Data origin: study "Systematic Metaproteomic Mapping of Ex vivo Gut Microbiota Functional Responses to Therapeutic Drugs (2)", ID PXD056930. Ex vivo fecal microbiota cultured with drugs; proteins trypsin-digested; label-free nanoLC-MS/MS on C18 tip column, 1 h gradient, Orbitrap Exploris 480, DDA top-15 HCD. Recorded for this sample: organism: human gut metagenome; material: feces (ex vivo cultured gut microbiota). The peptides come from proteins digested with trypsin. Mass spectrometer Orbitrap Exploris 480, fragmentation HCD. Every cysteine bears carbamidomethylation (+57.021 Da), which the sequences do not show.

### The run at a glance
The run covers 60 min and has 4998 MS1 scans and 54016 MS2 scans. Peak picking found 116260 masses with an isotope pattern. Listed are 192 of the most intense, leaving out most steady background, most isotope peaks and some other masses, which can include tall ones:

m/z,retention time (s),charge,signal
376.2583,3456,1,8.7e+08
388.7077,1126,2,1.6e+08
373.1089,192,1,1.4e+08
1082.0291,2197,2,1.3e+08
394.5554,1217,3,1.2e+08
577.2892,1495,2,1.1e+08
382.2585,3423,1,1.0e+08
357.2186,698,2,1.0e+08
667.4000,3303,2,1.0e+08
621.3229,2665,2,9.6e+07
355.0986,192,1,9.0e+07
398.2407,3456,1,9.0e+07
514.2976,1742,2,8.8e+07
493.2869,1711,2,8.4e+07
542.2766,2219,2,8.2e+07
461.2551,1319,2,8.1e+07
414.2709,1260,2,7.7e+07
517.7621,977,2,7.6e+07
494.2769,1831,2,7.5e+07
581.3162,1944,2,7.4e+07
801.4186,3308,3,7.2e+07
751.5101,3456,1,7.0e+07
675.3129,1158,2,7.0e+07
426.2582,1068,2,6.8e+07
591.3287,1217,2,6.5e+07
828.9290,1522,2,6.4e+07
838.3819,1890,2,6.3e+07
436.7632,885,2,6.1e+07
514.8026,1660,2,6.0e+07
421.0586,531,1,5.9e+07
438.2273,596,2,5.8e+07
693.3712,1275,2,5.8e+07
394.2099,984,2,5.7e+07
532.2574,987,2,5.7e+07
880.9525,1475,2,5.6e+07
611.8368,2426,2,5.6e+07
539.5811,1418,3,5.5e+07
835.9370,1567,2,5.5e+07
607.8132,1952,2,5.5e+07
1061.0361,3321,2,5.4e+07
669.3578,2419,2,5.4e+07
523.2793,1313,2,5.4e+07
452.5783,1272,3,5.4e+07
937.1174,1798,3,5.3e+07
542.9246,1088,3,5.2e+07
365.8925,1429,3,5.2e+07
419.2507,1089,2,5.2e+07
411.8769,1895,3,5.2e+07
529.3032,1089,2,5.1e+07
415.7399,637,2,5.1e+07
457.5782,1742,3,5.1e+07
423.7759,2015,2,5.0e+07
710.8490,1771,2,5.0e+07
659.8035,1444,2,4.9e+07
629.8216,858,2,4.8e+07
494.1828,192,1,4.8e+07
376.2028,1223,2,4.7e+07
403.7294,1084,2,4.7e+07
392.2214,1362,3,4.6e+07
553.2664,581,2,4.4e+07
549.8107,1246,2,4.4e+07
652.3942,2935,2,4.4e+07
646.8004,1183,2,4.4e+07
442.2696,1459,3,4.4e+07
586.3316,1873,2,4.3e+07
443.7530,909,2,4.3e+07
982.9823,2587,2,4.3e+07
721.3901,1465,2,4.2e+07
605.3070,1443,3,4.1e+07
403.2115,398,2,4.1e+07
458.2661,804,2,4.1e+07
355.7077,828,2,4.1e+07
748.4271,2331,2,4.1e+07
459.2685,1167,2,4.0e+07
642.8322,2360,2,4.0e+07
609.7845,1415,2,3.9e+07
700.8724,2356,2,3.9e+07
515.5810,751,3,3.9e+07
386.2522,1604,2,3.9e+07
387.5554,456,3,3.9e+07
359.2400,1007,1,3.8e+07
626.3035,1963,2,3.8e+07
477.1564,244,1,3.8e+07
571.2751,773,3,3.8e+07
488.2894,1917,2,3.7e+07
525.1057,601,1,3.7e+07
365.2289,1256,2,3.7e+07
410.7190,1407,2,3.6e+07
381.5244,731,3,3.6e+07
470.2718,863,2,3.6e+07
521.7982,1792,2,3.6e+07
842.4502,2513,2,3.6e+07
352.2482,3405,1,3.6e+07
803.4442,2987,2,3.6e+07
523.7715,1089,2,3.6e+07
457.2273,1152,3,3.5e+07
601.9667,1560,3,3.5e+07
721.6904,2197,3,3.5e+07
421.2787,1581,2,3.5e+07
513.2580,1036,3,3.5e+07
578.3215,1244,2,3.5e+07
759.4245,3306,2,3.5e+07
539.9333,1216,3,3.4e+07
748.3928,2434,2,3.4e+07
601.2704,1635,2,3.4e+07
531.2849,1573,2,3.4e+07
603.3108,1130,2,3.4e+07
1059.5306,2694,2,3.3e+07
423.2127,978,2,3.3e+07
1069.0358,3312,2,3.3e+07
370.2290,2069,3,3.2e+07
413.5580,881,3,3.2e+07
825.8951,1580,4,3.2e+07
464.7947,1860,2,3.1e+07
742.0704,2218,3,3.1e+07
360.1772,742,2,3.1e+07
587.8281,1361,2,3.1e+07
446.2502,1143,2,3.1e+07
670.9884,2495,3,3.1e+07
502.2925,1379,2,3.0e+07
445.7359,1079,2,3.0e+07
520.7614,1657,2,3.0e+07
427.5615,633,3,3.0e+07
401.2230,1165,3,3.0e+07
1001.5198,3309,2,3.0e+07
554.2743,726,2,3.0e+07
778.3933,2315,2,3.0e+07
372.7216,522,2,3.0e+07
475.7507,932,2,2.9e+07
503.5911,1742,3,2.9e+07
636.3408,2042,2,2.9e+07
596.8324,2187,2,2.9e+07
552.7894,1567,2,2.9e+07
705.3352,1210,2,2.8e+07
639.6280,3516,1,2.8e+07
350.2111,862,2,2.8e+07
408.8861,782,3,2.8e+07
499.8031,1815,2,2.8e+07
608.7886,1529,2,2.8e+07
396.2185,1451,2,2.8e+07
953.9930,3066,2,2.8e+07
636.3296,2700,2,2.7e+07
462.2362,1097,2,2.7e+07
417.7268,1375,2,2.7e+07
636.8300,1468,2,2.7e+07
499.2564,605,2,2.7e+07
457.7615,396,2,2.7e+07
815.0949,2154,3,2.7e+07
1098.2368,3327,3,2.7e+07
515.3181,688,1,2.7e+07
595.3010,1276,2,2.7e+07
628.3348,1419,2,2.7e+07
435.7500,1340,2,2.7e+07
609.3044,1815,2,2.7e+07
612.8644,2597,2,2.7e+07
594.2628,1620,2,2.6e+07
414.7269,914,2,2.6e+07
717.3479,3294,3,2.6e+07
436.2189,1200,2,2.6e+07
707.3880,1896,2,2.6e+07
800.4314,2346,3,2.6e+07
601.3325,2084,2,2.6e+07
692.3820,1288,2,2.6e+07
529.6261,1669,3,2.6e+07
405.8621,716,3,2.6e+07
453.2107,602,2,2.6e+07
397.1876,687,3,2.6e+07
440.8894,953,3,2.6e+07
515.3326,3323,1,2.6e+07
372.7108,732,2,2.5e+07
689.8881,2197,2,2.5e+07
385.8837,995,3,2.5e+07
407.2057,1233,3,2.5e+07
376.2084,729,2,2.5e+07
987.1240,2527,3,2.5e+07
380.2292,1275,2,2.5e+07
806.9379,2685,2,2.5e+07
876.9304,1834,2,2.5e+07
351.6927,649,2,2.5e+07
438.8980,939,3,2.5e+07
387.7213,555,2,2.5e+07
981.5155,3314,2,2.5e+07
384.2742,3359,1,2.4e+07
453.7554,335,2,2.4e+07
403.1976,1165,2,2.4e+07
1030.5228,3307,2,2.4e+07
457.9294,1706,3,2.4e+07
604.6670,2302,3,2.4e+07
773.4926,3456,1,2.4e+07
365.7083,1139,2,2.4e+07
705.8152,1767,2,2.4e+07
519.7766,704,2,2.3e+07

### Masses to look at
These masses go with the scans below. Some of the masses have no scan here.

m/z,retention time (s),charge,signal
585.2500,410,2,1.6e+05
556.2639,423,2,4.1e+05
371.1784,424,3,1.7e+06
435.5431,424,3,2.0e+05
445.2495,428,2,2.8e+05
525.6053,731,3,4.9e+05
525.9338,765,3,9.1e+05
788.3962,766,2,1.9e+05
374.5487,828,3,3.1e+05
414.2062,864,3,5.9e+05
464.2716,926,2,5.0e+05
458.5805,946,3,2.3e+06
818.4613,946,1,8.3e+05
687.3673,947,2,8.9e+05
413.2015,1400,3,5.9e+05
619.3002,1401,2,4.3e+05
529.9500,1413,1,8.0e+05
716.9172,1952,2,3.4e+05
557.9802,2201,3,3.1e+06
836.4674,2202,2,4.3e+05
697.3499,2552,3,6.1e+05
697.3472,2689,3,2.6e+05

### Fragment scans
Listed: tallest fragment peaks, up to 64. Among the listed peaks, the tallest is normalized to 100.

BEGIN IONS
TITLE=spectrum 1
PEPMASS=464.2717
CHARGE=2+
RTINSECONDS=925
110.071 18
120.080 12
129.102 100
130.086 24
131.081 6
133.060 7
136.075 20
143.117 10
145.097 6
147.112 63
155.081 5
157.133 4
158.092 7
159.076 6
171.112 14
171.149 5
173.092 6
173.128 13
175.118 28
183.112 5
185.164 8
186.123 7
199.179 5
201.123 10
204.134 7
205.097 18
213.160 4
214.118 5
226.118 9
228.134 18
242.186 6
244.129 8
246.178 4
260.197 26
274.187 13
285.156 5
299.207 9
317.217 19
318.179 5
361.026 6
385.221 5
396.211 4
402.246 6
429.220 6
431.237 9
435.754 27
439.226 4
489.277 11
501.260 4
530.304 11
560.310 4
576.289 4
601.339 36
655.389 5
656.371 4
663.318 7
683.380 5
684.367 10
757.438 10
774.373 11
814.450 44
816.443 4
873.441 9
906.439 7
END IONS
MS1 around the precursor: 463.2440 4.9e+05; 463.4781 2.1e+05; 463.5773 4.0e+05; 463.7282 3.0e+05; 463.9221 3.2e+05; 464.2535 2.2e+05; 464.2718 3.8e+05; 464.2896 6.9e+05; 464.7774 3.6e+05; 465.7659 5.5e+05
Ions assigned: 175.118: y1 +R, 431.237: y4 +QAG, 530.304: y5 +V, 601.339: y6 +A, 814.450: y9 +GGV, 171.112: b2 +IG, 228.134: b3 +G, 158.092: y1-NH3, 683.380: y7-NH3, 143.117: a2, 214.118: int(GGV), 285.156: int(GGVA)
Putative peptide: IGGVAVQAGR
ID confidence: firm
Competing matches: none in contention

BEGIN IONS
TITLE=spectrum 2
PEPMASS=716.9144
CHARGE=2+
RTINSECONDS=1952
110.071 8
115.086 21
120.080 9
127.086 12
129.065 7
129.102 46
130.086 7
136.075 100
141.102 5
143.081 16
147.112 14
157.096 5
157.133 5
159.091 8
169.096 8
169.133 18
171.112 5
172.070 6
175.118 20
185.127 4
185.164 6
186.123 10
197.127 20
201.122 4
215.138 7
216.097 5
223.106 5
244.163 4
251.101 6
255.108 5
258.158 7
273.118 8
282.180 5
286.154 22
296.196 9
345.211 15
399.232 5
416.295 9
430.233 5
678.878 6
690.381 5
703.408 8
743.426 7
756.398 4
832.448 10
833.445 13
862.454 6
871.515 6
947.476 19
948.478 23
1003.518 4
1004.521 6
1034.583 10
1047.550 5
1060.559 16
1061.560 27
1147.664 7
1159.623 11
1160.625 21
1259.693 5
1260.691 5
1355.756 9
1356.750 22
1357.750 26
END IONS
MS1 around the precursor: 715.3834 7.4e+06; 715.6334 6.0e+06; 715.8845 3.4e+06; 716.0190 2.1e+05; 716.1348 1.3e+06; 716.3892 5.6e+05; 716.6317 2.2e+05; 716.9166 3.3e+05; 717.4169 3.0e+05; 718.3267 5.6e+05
Ions assigned: 147.112: y1 +K, 345.211: y3 +PT, 743.426: y7, 871.515: y8 +K, 1034.583: y9 +Y, 1147.664: y10 +I, 286.154: b2 +VW, 399.232: b3 +I, 129.102: y1-H2O, 130.086: y1-NH3, 258.158: a2, 136.075: imm Y, 159.091: imm W
Putative peptide: VWIYKGEVLPTK
ID confidence: firm
Competing matches: none in contention

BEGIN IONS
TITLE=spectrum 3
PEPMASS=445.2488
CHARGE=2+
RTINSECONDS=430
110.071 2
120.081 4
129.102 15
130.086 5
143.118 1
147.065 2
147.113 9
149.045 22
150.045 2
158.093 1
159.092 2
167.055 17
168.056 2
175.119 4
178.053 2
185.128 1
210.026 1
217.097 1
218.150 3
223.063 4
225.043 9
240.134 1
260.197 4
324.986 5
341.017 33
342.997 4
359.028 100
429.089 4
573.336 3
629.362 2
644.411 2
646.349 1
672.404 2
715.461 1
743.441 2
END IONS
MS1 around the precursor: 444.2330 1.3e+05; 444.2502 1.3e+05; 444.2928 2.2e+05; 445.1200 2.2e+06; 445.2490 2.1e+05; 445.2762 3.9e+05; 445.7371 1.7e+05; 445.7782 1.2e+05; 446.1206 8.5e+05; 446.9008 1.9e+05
Ions assigned: 147.113: y1 +K, 129.102: y1-H2O, 130.086: y1-NH3, 240.134: b2-NH3, 159.092: imm W
Putative peptide: KQQATWK
ID confidence: tentative
Competing matches: none in contention

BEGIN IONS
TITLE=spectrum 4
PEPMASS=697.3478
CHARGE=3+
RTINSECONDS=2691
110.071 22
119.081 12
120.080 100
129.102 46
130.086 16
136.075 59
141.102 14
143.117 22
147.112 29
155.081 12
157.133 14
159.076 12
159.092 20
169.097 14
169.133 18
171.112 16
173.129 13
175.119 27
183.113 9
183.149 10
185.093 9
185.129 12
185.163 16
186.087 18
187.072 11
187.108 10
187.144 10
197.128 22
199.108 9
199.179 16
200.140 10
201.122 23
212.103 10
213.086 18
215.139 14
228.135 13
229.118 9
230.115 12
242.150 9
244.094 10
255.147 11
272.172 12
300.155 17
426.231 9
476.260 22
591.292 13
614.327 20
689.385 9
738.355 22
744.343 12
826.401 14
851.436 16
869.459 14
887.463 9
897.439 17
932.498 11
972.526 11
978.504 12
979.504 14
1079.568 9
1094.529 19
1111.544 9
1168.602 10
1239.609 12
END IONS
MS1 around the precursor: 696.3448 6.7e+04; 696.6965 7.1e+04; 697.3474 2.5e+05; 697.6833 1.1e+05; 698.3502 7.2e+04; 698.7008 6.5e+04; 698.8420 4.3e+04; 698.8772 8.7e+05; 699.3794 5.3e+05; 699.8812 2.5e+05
Ions assigned: 175.119: y1 +R, 272.172: y2 +P, 476.260: y4 +GF, 591.292: y5 +D, 738.355: y6 +F, 851.436: y7 +L, 426.231: y7^2, 979.504: y9 +GA, 1094.529: y10 +N[+0.9840], 614.327: b5, 826.401: b7 +PD, 897.439: b8 +A, 1111.544: b10 +VN[+0.9840], 1239.609: b12 +GA, 255.147: y2-NH3, 978.504: b9-H2O, 242.150: int(GAL), 244.094: int(N[+0.9840]GA), 120.080: imm F
Putative peptide: DRLTQPDAVN[+0.9840]GALFDGFPR
ID confidence: firm
Competing matches: none in contention

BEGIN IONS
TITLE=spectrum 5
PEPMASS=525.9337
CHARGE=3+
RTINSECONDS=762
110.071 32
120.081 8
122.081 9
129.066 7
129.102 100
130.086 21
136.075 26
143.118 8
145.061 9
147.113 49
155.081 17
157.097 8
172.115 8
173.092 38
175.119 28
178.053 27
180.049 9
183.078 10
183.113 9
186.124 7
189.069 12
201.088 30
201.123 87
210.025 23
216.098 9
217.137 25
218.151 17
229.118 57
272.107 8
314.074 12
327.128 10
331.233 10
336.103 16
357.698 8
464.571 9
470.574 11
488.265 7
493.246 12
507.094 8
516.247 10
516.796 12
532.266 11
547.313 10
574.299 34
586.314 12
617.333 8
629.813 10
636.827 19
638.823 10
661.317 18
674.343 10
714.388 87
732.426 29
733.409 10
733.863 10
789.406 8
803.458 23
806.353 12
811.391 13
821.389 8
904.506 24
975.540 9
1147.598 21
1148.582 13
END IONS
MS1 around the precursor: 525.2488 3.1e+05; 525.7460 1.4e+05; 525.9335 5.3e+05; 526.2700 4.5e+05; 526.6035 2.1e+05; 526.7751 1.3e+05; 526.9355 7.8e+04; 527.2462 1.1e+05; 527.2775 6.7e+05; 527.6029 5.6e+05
Ions assigned: 147.113: y1 +K, 218.151: y2 +A, 331.233: y3 +L, 547.313: y5 +TD, 732.426: y7 +GK, 803.458: y8 +A, 904.506: y9 +T, 975.540: y10 +A, 516.796: y11^2 +G, 1147.598: y12 +N[+0.9840], 574.299: y12^2, 638.823: y13^2 +E, 674.343: y14^2 +A, 229.118: b2 +VE, 129.102: y1-H2O, 130.086: y1-NH3, 629.813: y13-H2O^2, 201.123: a2
Putative peptide: VEAEN[+0.9840]GATAGKTDLAK
ID confidence: firm
Competing matches: none in contention

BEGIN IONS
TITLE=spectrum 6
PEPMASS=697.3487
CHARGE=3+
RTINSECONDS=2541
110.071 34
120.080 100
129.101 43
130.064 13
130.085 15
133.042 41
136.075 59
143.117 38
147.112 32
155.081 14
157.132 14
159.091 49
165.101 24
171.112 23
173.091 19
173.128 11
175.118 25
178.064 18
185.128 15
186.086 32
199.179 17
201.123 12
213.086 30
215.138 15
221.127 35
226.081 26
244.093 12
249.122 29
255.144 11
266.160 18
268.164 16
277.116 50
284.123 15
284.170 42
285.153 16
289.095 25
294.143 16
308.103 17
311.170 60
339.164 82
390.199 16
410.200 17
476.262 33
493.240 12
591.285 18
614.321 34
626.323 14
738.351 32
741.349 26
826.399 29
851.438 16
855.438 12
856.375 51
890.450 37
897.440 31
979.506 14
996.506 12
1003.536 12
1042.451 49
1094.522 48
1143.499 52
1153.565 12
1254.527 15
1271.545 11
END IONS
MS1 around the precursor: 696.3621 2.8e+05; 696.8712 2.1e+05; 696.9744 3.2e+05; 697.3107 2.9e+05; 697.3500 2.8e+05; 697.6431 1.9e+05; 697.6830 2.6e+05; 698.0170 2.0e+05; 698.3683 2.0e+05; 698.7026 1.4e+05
The same precursor as scan 4, but 3 min earlier. Shared peaks include scan 4's b7, b8, y1, y4, y5, y6, y7 and y10.
Ions assigned: 175.118: y1 +R, 476.262: y4 +GFP, 591.285: y5 +D, 738.351: y6 +F, 851.438: y7 +L, 1094.522: y10 +N[+0.9840]GA, 614.321: b5, 826.399: b7 +PD, 897.440: b8 +A, 996.506: b9 +V, 255.144: y2-NH3, 244.093: int(N[+0.9840]GA), 284.123: int(PDA), 120.080: imm F
Putative peptide: DRLTQPDAVN[+0.9840]GALFDGFPR
ID confidence: good
Competing matches: none in contention

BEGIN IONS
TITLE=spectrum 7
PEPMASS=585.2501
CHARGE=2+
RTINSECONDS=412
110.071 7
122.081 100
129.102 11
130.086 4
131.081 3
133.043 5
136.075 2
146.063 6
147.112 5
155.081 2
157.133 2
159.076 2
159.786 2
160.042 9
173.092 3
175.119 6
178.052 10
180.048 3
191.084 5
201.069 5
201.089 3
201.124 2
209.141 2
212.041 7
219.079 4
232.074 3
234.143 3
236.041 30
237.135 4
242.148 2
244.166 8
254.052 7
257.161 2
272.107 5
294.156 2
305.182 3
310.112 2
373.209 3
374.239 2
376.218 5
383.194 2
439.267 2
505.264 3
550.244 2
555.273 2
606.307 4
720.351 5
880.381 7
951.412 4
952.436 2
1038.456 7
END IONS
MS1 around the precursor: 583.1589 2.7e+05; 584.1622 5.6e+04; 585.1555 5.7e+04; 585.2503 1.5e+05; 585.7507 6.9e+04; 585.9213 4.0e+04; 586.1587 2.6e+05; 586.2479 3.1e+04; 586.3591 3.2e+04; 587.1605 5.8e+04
Ions assigned: no assignments
Putative peptide: unknown

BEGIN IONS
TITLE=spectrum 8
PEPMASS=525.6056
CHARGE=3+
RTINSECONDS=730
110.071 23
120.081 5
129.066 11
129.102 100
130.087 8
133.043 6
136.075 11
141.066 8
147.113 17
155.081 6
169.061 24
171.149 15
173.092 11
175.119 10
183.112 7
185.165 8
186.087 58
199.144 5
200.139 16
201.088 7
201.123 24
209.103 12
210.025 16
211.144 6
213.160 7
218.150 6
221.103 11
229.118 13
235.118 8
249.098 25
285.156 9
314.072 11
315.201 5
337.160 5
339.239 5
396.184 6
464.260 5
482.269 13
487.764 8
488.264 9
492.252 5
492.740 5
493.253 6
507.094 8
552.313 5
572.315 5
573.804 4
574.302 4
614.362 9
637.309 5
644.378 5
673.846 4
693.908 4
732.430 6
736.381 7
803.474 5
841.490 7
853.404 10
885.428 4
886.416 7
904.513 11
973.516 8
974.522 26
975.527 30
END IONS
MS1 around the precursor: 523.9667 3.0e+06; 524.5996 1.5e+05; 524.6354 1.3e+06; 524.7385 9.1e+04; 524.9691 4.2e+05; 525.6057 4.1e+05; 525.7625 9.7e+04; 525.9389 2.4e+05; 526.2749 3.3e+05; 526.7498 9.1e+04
Compared with scan 5, this peptide measures about 0.98 Da lighter. Recurring here: that scan's b2, y1, y2, y7, y8 and y9. Shifted by that mass, divided by the ion's charge: that scan's y12^2 to 573.804, y14^2 to 673.846.
Ions assigned: 147.113: y1 +K, 218.150: y2 +A, 732.430: y7, 803.474: y8 +A, 904.513: y9 +T, 573.804: y12^2 +NGA, 673.846: y14^2 +AE, 229.118: b2 +VE, 129.102: y1-H2O, 130.087: y1-NH3, 200.139: y2-H2O, 201.123: a2, 574.302: y12^2 isotope
Putative peptide: VEAENGATAGKTDLAK
ID confidence: good
Competing matches: none in contention

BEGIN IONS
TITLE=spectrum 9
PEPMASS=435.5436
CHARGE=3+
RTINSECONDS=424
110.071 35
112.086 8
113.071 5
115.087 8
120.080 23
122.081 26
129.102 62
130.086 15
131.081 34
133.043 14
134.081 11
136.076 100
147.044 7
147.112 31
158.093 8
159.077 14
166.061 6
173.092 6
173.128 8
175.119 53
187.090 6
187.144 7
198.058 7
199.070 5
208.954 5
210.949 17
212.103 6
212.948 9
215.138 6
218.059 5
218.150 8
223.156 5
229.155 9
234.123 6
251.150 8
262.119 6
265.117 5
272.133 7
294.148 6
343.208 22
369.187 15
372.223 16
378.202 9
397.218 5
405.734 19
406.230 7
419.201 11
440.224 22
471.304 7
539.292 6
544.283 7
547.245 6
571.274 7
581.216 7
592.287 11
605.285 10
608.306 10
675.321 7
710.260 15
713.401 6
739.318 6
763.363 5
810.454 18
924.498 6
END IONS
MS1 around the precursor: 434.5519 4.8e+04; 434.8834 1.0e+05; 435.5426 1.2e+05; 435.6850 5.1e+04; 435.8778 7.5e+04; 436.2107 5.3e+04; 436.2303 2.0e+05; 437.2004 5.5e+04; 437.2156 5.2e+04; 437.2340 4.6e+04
Ions assigned: 175.119: y1 +R, 343.208: y3 +PA, 471.304: y4 +K, 713.401: y6 +NQ, 810.454: y7 +P, 405.734: y7^2, 924.498: y8 +N, 571.274: y10^2 +GC, 158.093: y1-NH3, 397.218: y7-NH3^2, 112.086: imm R-NH3, 133.043: imm C(cam), 136.076: imm Y
Putative peptide: YGCNPNQKPAR
ID confidence: firm
Competing matches: none in contention
Probable second peptide in the scan: RPDAVSASNDAAK [z=3] - 147.112: y1, 218.150: y2, 369.187: b3, 440.224: b4, 539.292: b5, 605.285: y6

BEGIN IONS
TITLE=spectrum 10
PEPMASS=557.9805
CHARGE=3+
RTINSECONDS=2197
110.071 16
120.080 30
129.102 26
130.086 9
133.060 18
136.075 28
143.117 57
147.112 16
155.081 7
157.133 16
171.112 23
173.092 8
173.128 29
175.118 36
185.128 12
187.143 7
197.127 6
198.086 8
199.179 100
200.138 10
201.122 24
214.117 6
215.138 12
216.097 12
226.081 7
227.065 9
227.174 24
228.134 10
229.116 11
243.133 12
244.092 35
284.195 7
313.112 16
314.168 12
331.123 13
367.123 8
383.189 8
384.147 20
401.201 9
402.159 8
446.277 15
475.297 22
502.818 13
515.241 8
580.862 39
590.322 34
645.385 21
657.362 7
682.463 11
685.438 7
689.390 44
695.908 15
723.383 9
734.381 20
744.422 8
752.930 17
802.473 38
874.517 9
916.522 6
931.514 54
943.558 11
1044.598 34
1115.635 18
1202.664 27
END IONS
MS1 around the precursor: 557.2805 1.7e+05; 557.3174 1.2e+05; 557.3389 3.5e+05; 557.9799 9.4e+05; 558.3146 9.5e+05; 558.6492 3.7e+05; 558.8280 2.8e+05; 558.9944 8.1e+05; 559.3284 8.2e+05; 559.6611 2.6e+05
Ions assigned: 175.118: y1 +R, 475.297: y4 +TAK, 590.322: y5 +D, 689.390: y6 +V, 802.473: y7 +I, 931.514: y8 +E, 1044.598: y9 +L, 1115.635: y10 +A, 1202.664: y11 +S, 723.383: y13^2 +DQ, 227.174: b2 +LI, 199.179: a2, 313.112: int(DQS-H2O), 314.168: int(ALE), 331.123: int(DQS), 401.201: int(SALE), 402.159: int(DQSA)
Putative peptide: LIDQSALEIVDTAKR
ID confidence: firm
Competing matches: none in contention

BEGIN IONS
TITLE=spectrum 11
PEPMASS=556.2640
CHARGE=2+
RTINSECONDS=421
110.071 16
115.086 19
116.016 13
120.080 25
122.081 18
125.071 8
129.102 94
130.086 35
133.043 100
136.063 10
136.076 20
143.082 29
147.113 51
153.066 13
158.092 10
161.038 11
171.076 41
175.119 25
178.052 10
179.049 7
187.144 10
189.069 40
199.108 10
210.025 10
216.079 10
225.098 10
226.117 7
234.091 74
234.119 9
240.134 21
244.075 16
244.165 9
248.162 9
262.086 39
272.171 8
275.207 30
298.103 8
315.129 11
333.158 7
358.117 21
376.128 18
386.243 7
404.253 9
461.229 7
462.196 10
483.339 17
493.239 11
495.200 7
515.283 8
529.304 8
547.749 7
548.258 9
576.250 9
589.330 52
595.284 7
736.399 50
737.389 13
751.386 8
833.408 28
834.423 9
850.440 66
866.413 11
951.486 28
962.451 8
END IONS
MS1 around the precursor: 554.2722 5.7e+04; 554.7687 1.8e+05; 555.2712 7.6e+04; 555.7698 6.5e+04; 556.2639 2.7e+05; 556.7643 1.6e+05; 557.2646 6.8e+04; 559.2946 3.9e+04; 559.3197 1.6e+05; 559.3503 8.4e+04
Ions assigned: 147.113: y1 +K, 275.207: y2 +K, 404.253: y3 +E, 589.330: y5 +GQ, 736.399: y6 +F, 850.440: y7 +N, 951.486: y8 +T, 262.086: b2 +CT, 376.128: b3 +N, 129.102: y1-H2O, 130.086: y1-NH3, 386.243: y3-H2O, 515.283: y4-NH3, 833.408: y7-NH3, 244.075: b2-H2O, 358.117: b3-H2O, 133.043: a1, 234.091: a2, 547.749: parent-NH3^2, 315.129: int(GQE), 333.158: int(FGQ), 462.196: int(FGQE), 120.080: imm F
Putative peptide: CTNFGQEKK
ID confidence: firm
Competing matches: none in contention

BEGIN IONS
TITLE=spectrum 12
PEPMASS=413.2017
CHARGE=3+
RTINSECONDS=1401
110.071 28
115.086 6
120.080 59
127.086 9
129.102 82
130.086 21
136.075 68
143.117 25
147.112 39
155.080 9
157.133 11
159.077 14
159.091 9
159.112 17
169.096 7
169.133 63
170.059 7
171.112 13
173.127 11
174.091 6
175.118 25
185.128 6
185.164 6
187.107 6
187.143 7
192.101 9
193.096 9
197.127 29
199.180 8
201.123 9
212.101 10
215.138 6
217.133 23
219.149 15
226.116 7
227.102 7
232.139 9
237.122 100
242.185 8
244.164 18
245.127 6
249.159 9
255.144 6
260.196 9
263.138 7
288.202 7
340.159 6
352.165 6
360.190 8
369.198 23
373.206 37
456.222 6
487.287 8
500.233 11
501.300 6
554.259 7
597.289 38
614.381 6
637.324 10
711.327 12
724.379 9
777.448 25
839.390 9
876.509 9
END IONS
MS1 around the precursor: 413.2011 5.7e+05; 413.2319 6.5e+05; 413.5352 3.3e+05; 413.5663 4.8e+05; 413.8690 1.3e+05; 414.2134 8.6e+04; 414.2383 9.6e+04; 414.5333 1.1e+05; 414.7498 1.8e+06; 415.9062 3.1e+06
Ions assigned: 175.118: y1 +R, 232.139: y2 +G, 369.198: y3 +H, 500.233: y4 +M, 597.289: y5 +P, 711.327: y6 +N, 839.390: y8 +GA, 245.127: b2 +PF, 456.222: b5 +GPG, 217.133: a2, 212.101: int(GPG), 226.116: int(PGA), 340.159: int(PGAN), 110.071: imm H, 120.080: imm F
Putative peptide: PFGPGANPMHGR
ID confidence: firm
Competing matches: none in contention

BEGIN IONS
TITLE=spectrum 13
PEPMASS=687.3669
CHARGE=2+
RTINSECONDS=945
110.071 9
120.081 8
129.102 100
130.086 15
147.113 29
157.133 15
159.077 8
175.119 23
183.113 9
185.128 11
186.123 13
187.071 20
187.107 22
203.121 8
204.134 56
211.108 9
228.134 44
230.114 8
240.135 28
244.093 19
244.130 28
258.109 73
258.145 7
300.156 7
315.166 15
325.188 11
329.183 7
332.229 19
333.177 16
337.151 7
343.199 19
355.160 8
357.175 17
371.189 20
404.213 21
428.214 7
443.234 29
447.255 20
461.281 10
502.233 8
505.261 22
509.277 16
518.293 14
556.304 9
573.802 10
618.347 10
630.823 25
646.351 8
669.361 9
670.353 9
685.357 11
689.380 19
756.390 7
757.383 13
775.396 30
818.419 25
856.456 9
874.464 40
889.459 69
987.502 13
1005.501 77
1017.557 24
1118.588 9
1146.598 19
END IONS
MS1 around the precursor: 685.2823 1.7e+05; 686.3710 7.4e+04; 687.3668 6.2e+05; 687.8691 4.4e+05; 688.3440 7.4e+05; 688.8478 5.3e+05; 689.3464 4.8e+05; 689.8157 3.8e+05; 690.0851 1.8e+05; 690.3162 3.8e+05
Ions assigned: 147.113: y1 +K, 204.134: y2 +G, 333.177: y3 +E, 404.213: y4 +A, 505.261: y5 +T, 618.347: y6 +L, 689.380: y7 +A, 818.419: y8 +E, 889.459: y9 +A, 1017.557: y10 +K, 509.277: y10^2, 1146.598: y11 +E, 573.802: y11^2, 630.823: y12^2 +N, 228.134: b2 +IN, 357.175: b3 +E, 556.304: b5 +KA, 685.357: b6 +E, 756.390: b7 +A, 129.102: y1-H2O, 130.086: y1-NH3, 186.123: y2-H2O, 187.107: y2-NH3, 315.166: y3-H2O, 211.108: b2-NH3, 329.183: a3
Putative peptide: INEKAEALTAEGK
ID confidence: firm
Competing matches: none in contention
Probable second peptide in the scan: ADAIMVEQANGKK [z=2] - 187.071: b2, 258.109: b3, 332.229: y3, 371.189: b4, 502.233: b5

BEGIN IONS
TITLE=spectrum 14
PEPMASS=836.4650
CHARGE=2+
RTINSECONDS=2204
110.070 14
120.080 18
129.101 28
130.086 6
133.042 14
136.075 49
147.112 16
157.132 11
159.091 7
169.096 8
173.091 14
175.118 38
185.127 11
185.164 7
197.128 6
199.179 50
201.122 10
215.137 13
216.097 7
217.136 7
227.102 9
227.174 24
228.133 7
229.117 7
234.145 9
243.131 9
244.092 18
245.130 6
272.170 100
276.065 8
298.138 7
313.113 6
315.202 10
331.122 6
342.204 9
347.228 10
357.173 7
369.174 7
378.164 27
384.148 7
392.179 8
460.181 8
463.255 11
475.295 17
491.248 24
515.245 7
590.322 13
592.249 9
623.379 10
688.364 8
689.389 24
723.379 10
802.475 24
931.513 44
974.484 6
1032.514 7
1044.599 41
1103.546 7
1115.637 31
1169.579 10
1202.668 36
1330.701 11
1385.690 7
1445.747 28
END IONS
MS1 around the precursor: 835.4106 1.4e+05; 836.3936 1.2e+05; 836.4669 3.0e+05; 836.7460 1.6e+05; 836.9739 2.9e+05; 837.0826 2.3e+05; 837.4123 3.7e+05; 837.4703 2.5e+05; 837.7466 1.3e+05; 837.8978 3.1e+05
Same neutral mass as scan 10, in a different charge state and at about the same time. Recurring here: that scan's y5, y6, y7, y8, y9, y10, y11 and y13^2.
Ions assigned: 175.118: y1 +R, 475.295: y4 +TAK, 590.322: y5 +D, 689.389: y6 +V, 802.475: y7 +I, 931.513: y8 +E, 1044.599: y9 +L, 1115.637: y10 +A, 1202.668: y11 +S, 1445.747: y13 +DQ, 723.379: y13^2, 227.174: b2 +LI, 342.204: b3 +D, 199.179: a2, 313.113: int(DQS-H2O), 331.122: int(DQS), 357.173: int(IDQ)
Putative peptide: LIDQSALEIVDTAKR
ID confidence: firm
Competing matches: none in contention

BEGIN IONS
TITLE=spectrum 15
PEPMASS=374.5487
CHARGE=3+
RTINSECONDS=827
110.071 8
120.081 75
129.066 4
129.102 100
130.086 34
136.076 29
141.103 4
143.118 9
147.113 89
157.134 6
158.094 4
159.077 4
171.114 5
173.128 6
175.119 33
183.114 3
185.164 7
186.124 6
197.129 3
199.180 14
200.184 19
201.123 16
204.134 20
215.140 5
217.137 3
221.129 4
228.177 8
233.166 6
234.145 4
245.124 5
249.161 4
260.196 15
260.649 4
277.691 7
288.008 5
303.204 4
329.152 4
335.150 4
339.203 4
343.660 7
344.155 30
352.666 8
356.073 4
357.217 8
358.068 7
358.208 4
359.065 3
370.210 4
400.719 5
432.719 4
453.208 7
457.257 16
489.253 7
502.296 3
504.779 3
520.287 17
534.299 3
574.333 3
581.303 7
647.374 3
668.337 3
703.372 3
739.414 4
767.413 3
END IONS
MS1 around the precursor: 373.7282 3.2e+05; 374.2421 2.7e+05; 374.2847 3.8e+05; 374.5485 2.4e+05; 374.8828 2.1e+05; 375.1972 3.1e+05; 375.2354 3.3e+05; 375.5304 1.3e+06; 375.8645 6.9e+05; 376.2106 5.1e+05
Ions assigned: 175.119: y1 +R, 453.208: y3 +YD, 581.303: y4 +K, 504.779: y8^2, 357.217: b3 +LKD, 158.094: y1-NH3, 339.203: b3-H2O, 136.076: imm Y
Putative peptide: LKDALKYDR
ID confidence: good
Competing matches: none in contention

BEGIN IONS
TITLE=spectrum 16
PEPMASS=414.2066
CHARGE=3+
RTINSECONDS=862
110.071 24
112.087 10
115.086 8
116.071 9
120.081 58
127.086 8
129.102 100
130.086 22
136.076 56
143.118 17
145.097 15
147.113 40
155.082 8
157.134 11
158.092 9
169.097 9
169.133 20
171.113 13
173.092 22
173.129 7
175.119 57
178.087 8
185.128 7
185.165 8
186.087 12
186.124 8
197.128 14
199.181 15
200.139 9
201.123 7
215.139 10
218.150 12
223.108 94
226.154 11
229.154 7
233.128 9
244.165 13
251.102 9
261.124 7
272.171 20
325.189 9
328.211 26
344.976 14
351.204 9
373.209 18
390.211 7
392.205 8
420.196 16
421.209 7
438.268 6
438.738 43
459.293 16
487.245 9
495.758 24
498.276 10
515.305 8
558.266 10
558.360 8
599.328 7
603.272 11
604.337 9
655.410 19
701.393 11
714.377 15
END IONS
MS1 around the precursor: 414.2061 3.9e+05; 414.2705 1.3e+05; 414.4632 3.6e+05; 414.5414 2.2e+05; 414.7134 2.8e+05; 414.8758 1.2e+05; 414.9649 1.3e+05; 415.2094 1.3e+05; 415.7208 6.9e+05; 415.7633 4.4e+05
Ions assigned: 175.119: y1 +R, 515.305: y4 +PSR, 390.211: y6^2 +YT, 438.738: y7^2 +P, 495.758: y8^2 +N, 251.102: b2 +SY, 158.092: y1-NH3, 498.276: y4-NH3, 599.328: y5-NH3, 487.245: y8-NH3^2, 223.108: a2, 112.087: imm R-NH3, 136.076: imm Y
Putative peptide: SYNPYTPSRR
ID confidence: firm
Competing matches: none in contention

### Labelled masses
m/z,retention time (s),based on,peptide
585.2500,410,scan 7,not assigned
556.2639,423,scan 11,CTNFGQEKK
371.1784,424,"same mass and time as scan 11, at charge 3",CTNFGQEKK
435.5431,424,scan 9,YGCNPNQKPAR
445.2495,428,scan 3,KQQATWK (uncertain)
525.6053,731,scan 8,VEAENGATAGKTDLAK
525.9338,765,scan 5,VEAEN[+0.9840]GATAGKTDLAK
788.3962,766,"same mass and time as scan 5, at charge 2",VEAEN[+0.9840]GATAGKTDLAK
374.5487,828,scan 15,LKDALKYDR
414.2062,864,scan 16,SYNPYTPSRR
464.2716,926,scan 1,IGGVAVQAGR
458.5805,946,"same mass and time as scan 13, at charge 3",INEKAEALTAEGK
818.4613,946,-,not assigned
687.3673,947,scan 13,INEKAEALTAEGK
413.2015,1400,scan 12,PFGPGANPMHGR
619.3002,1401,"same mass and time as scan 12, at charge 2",PFGPGANPMHGR
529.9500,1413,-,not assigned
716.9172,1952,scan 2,VWIYKGEVLPTK
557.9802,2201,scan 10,LIDQSALEIVDTAKR
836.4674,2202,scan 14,LIDQSALEIVDTAKR
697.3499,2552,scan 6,DRLTQPDAVN[+0.9840]GALFDGFPR
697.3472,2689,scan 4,DRLTQPDAVN[+0.9840]GALFDGFPR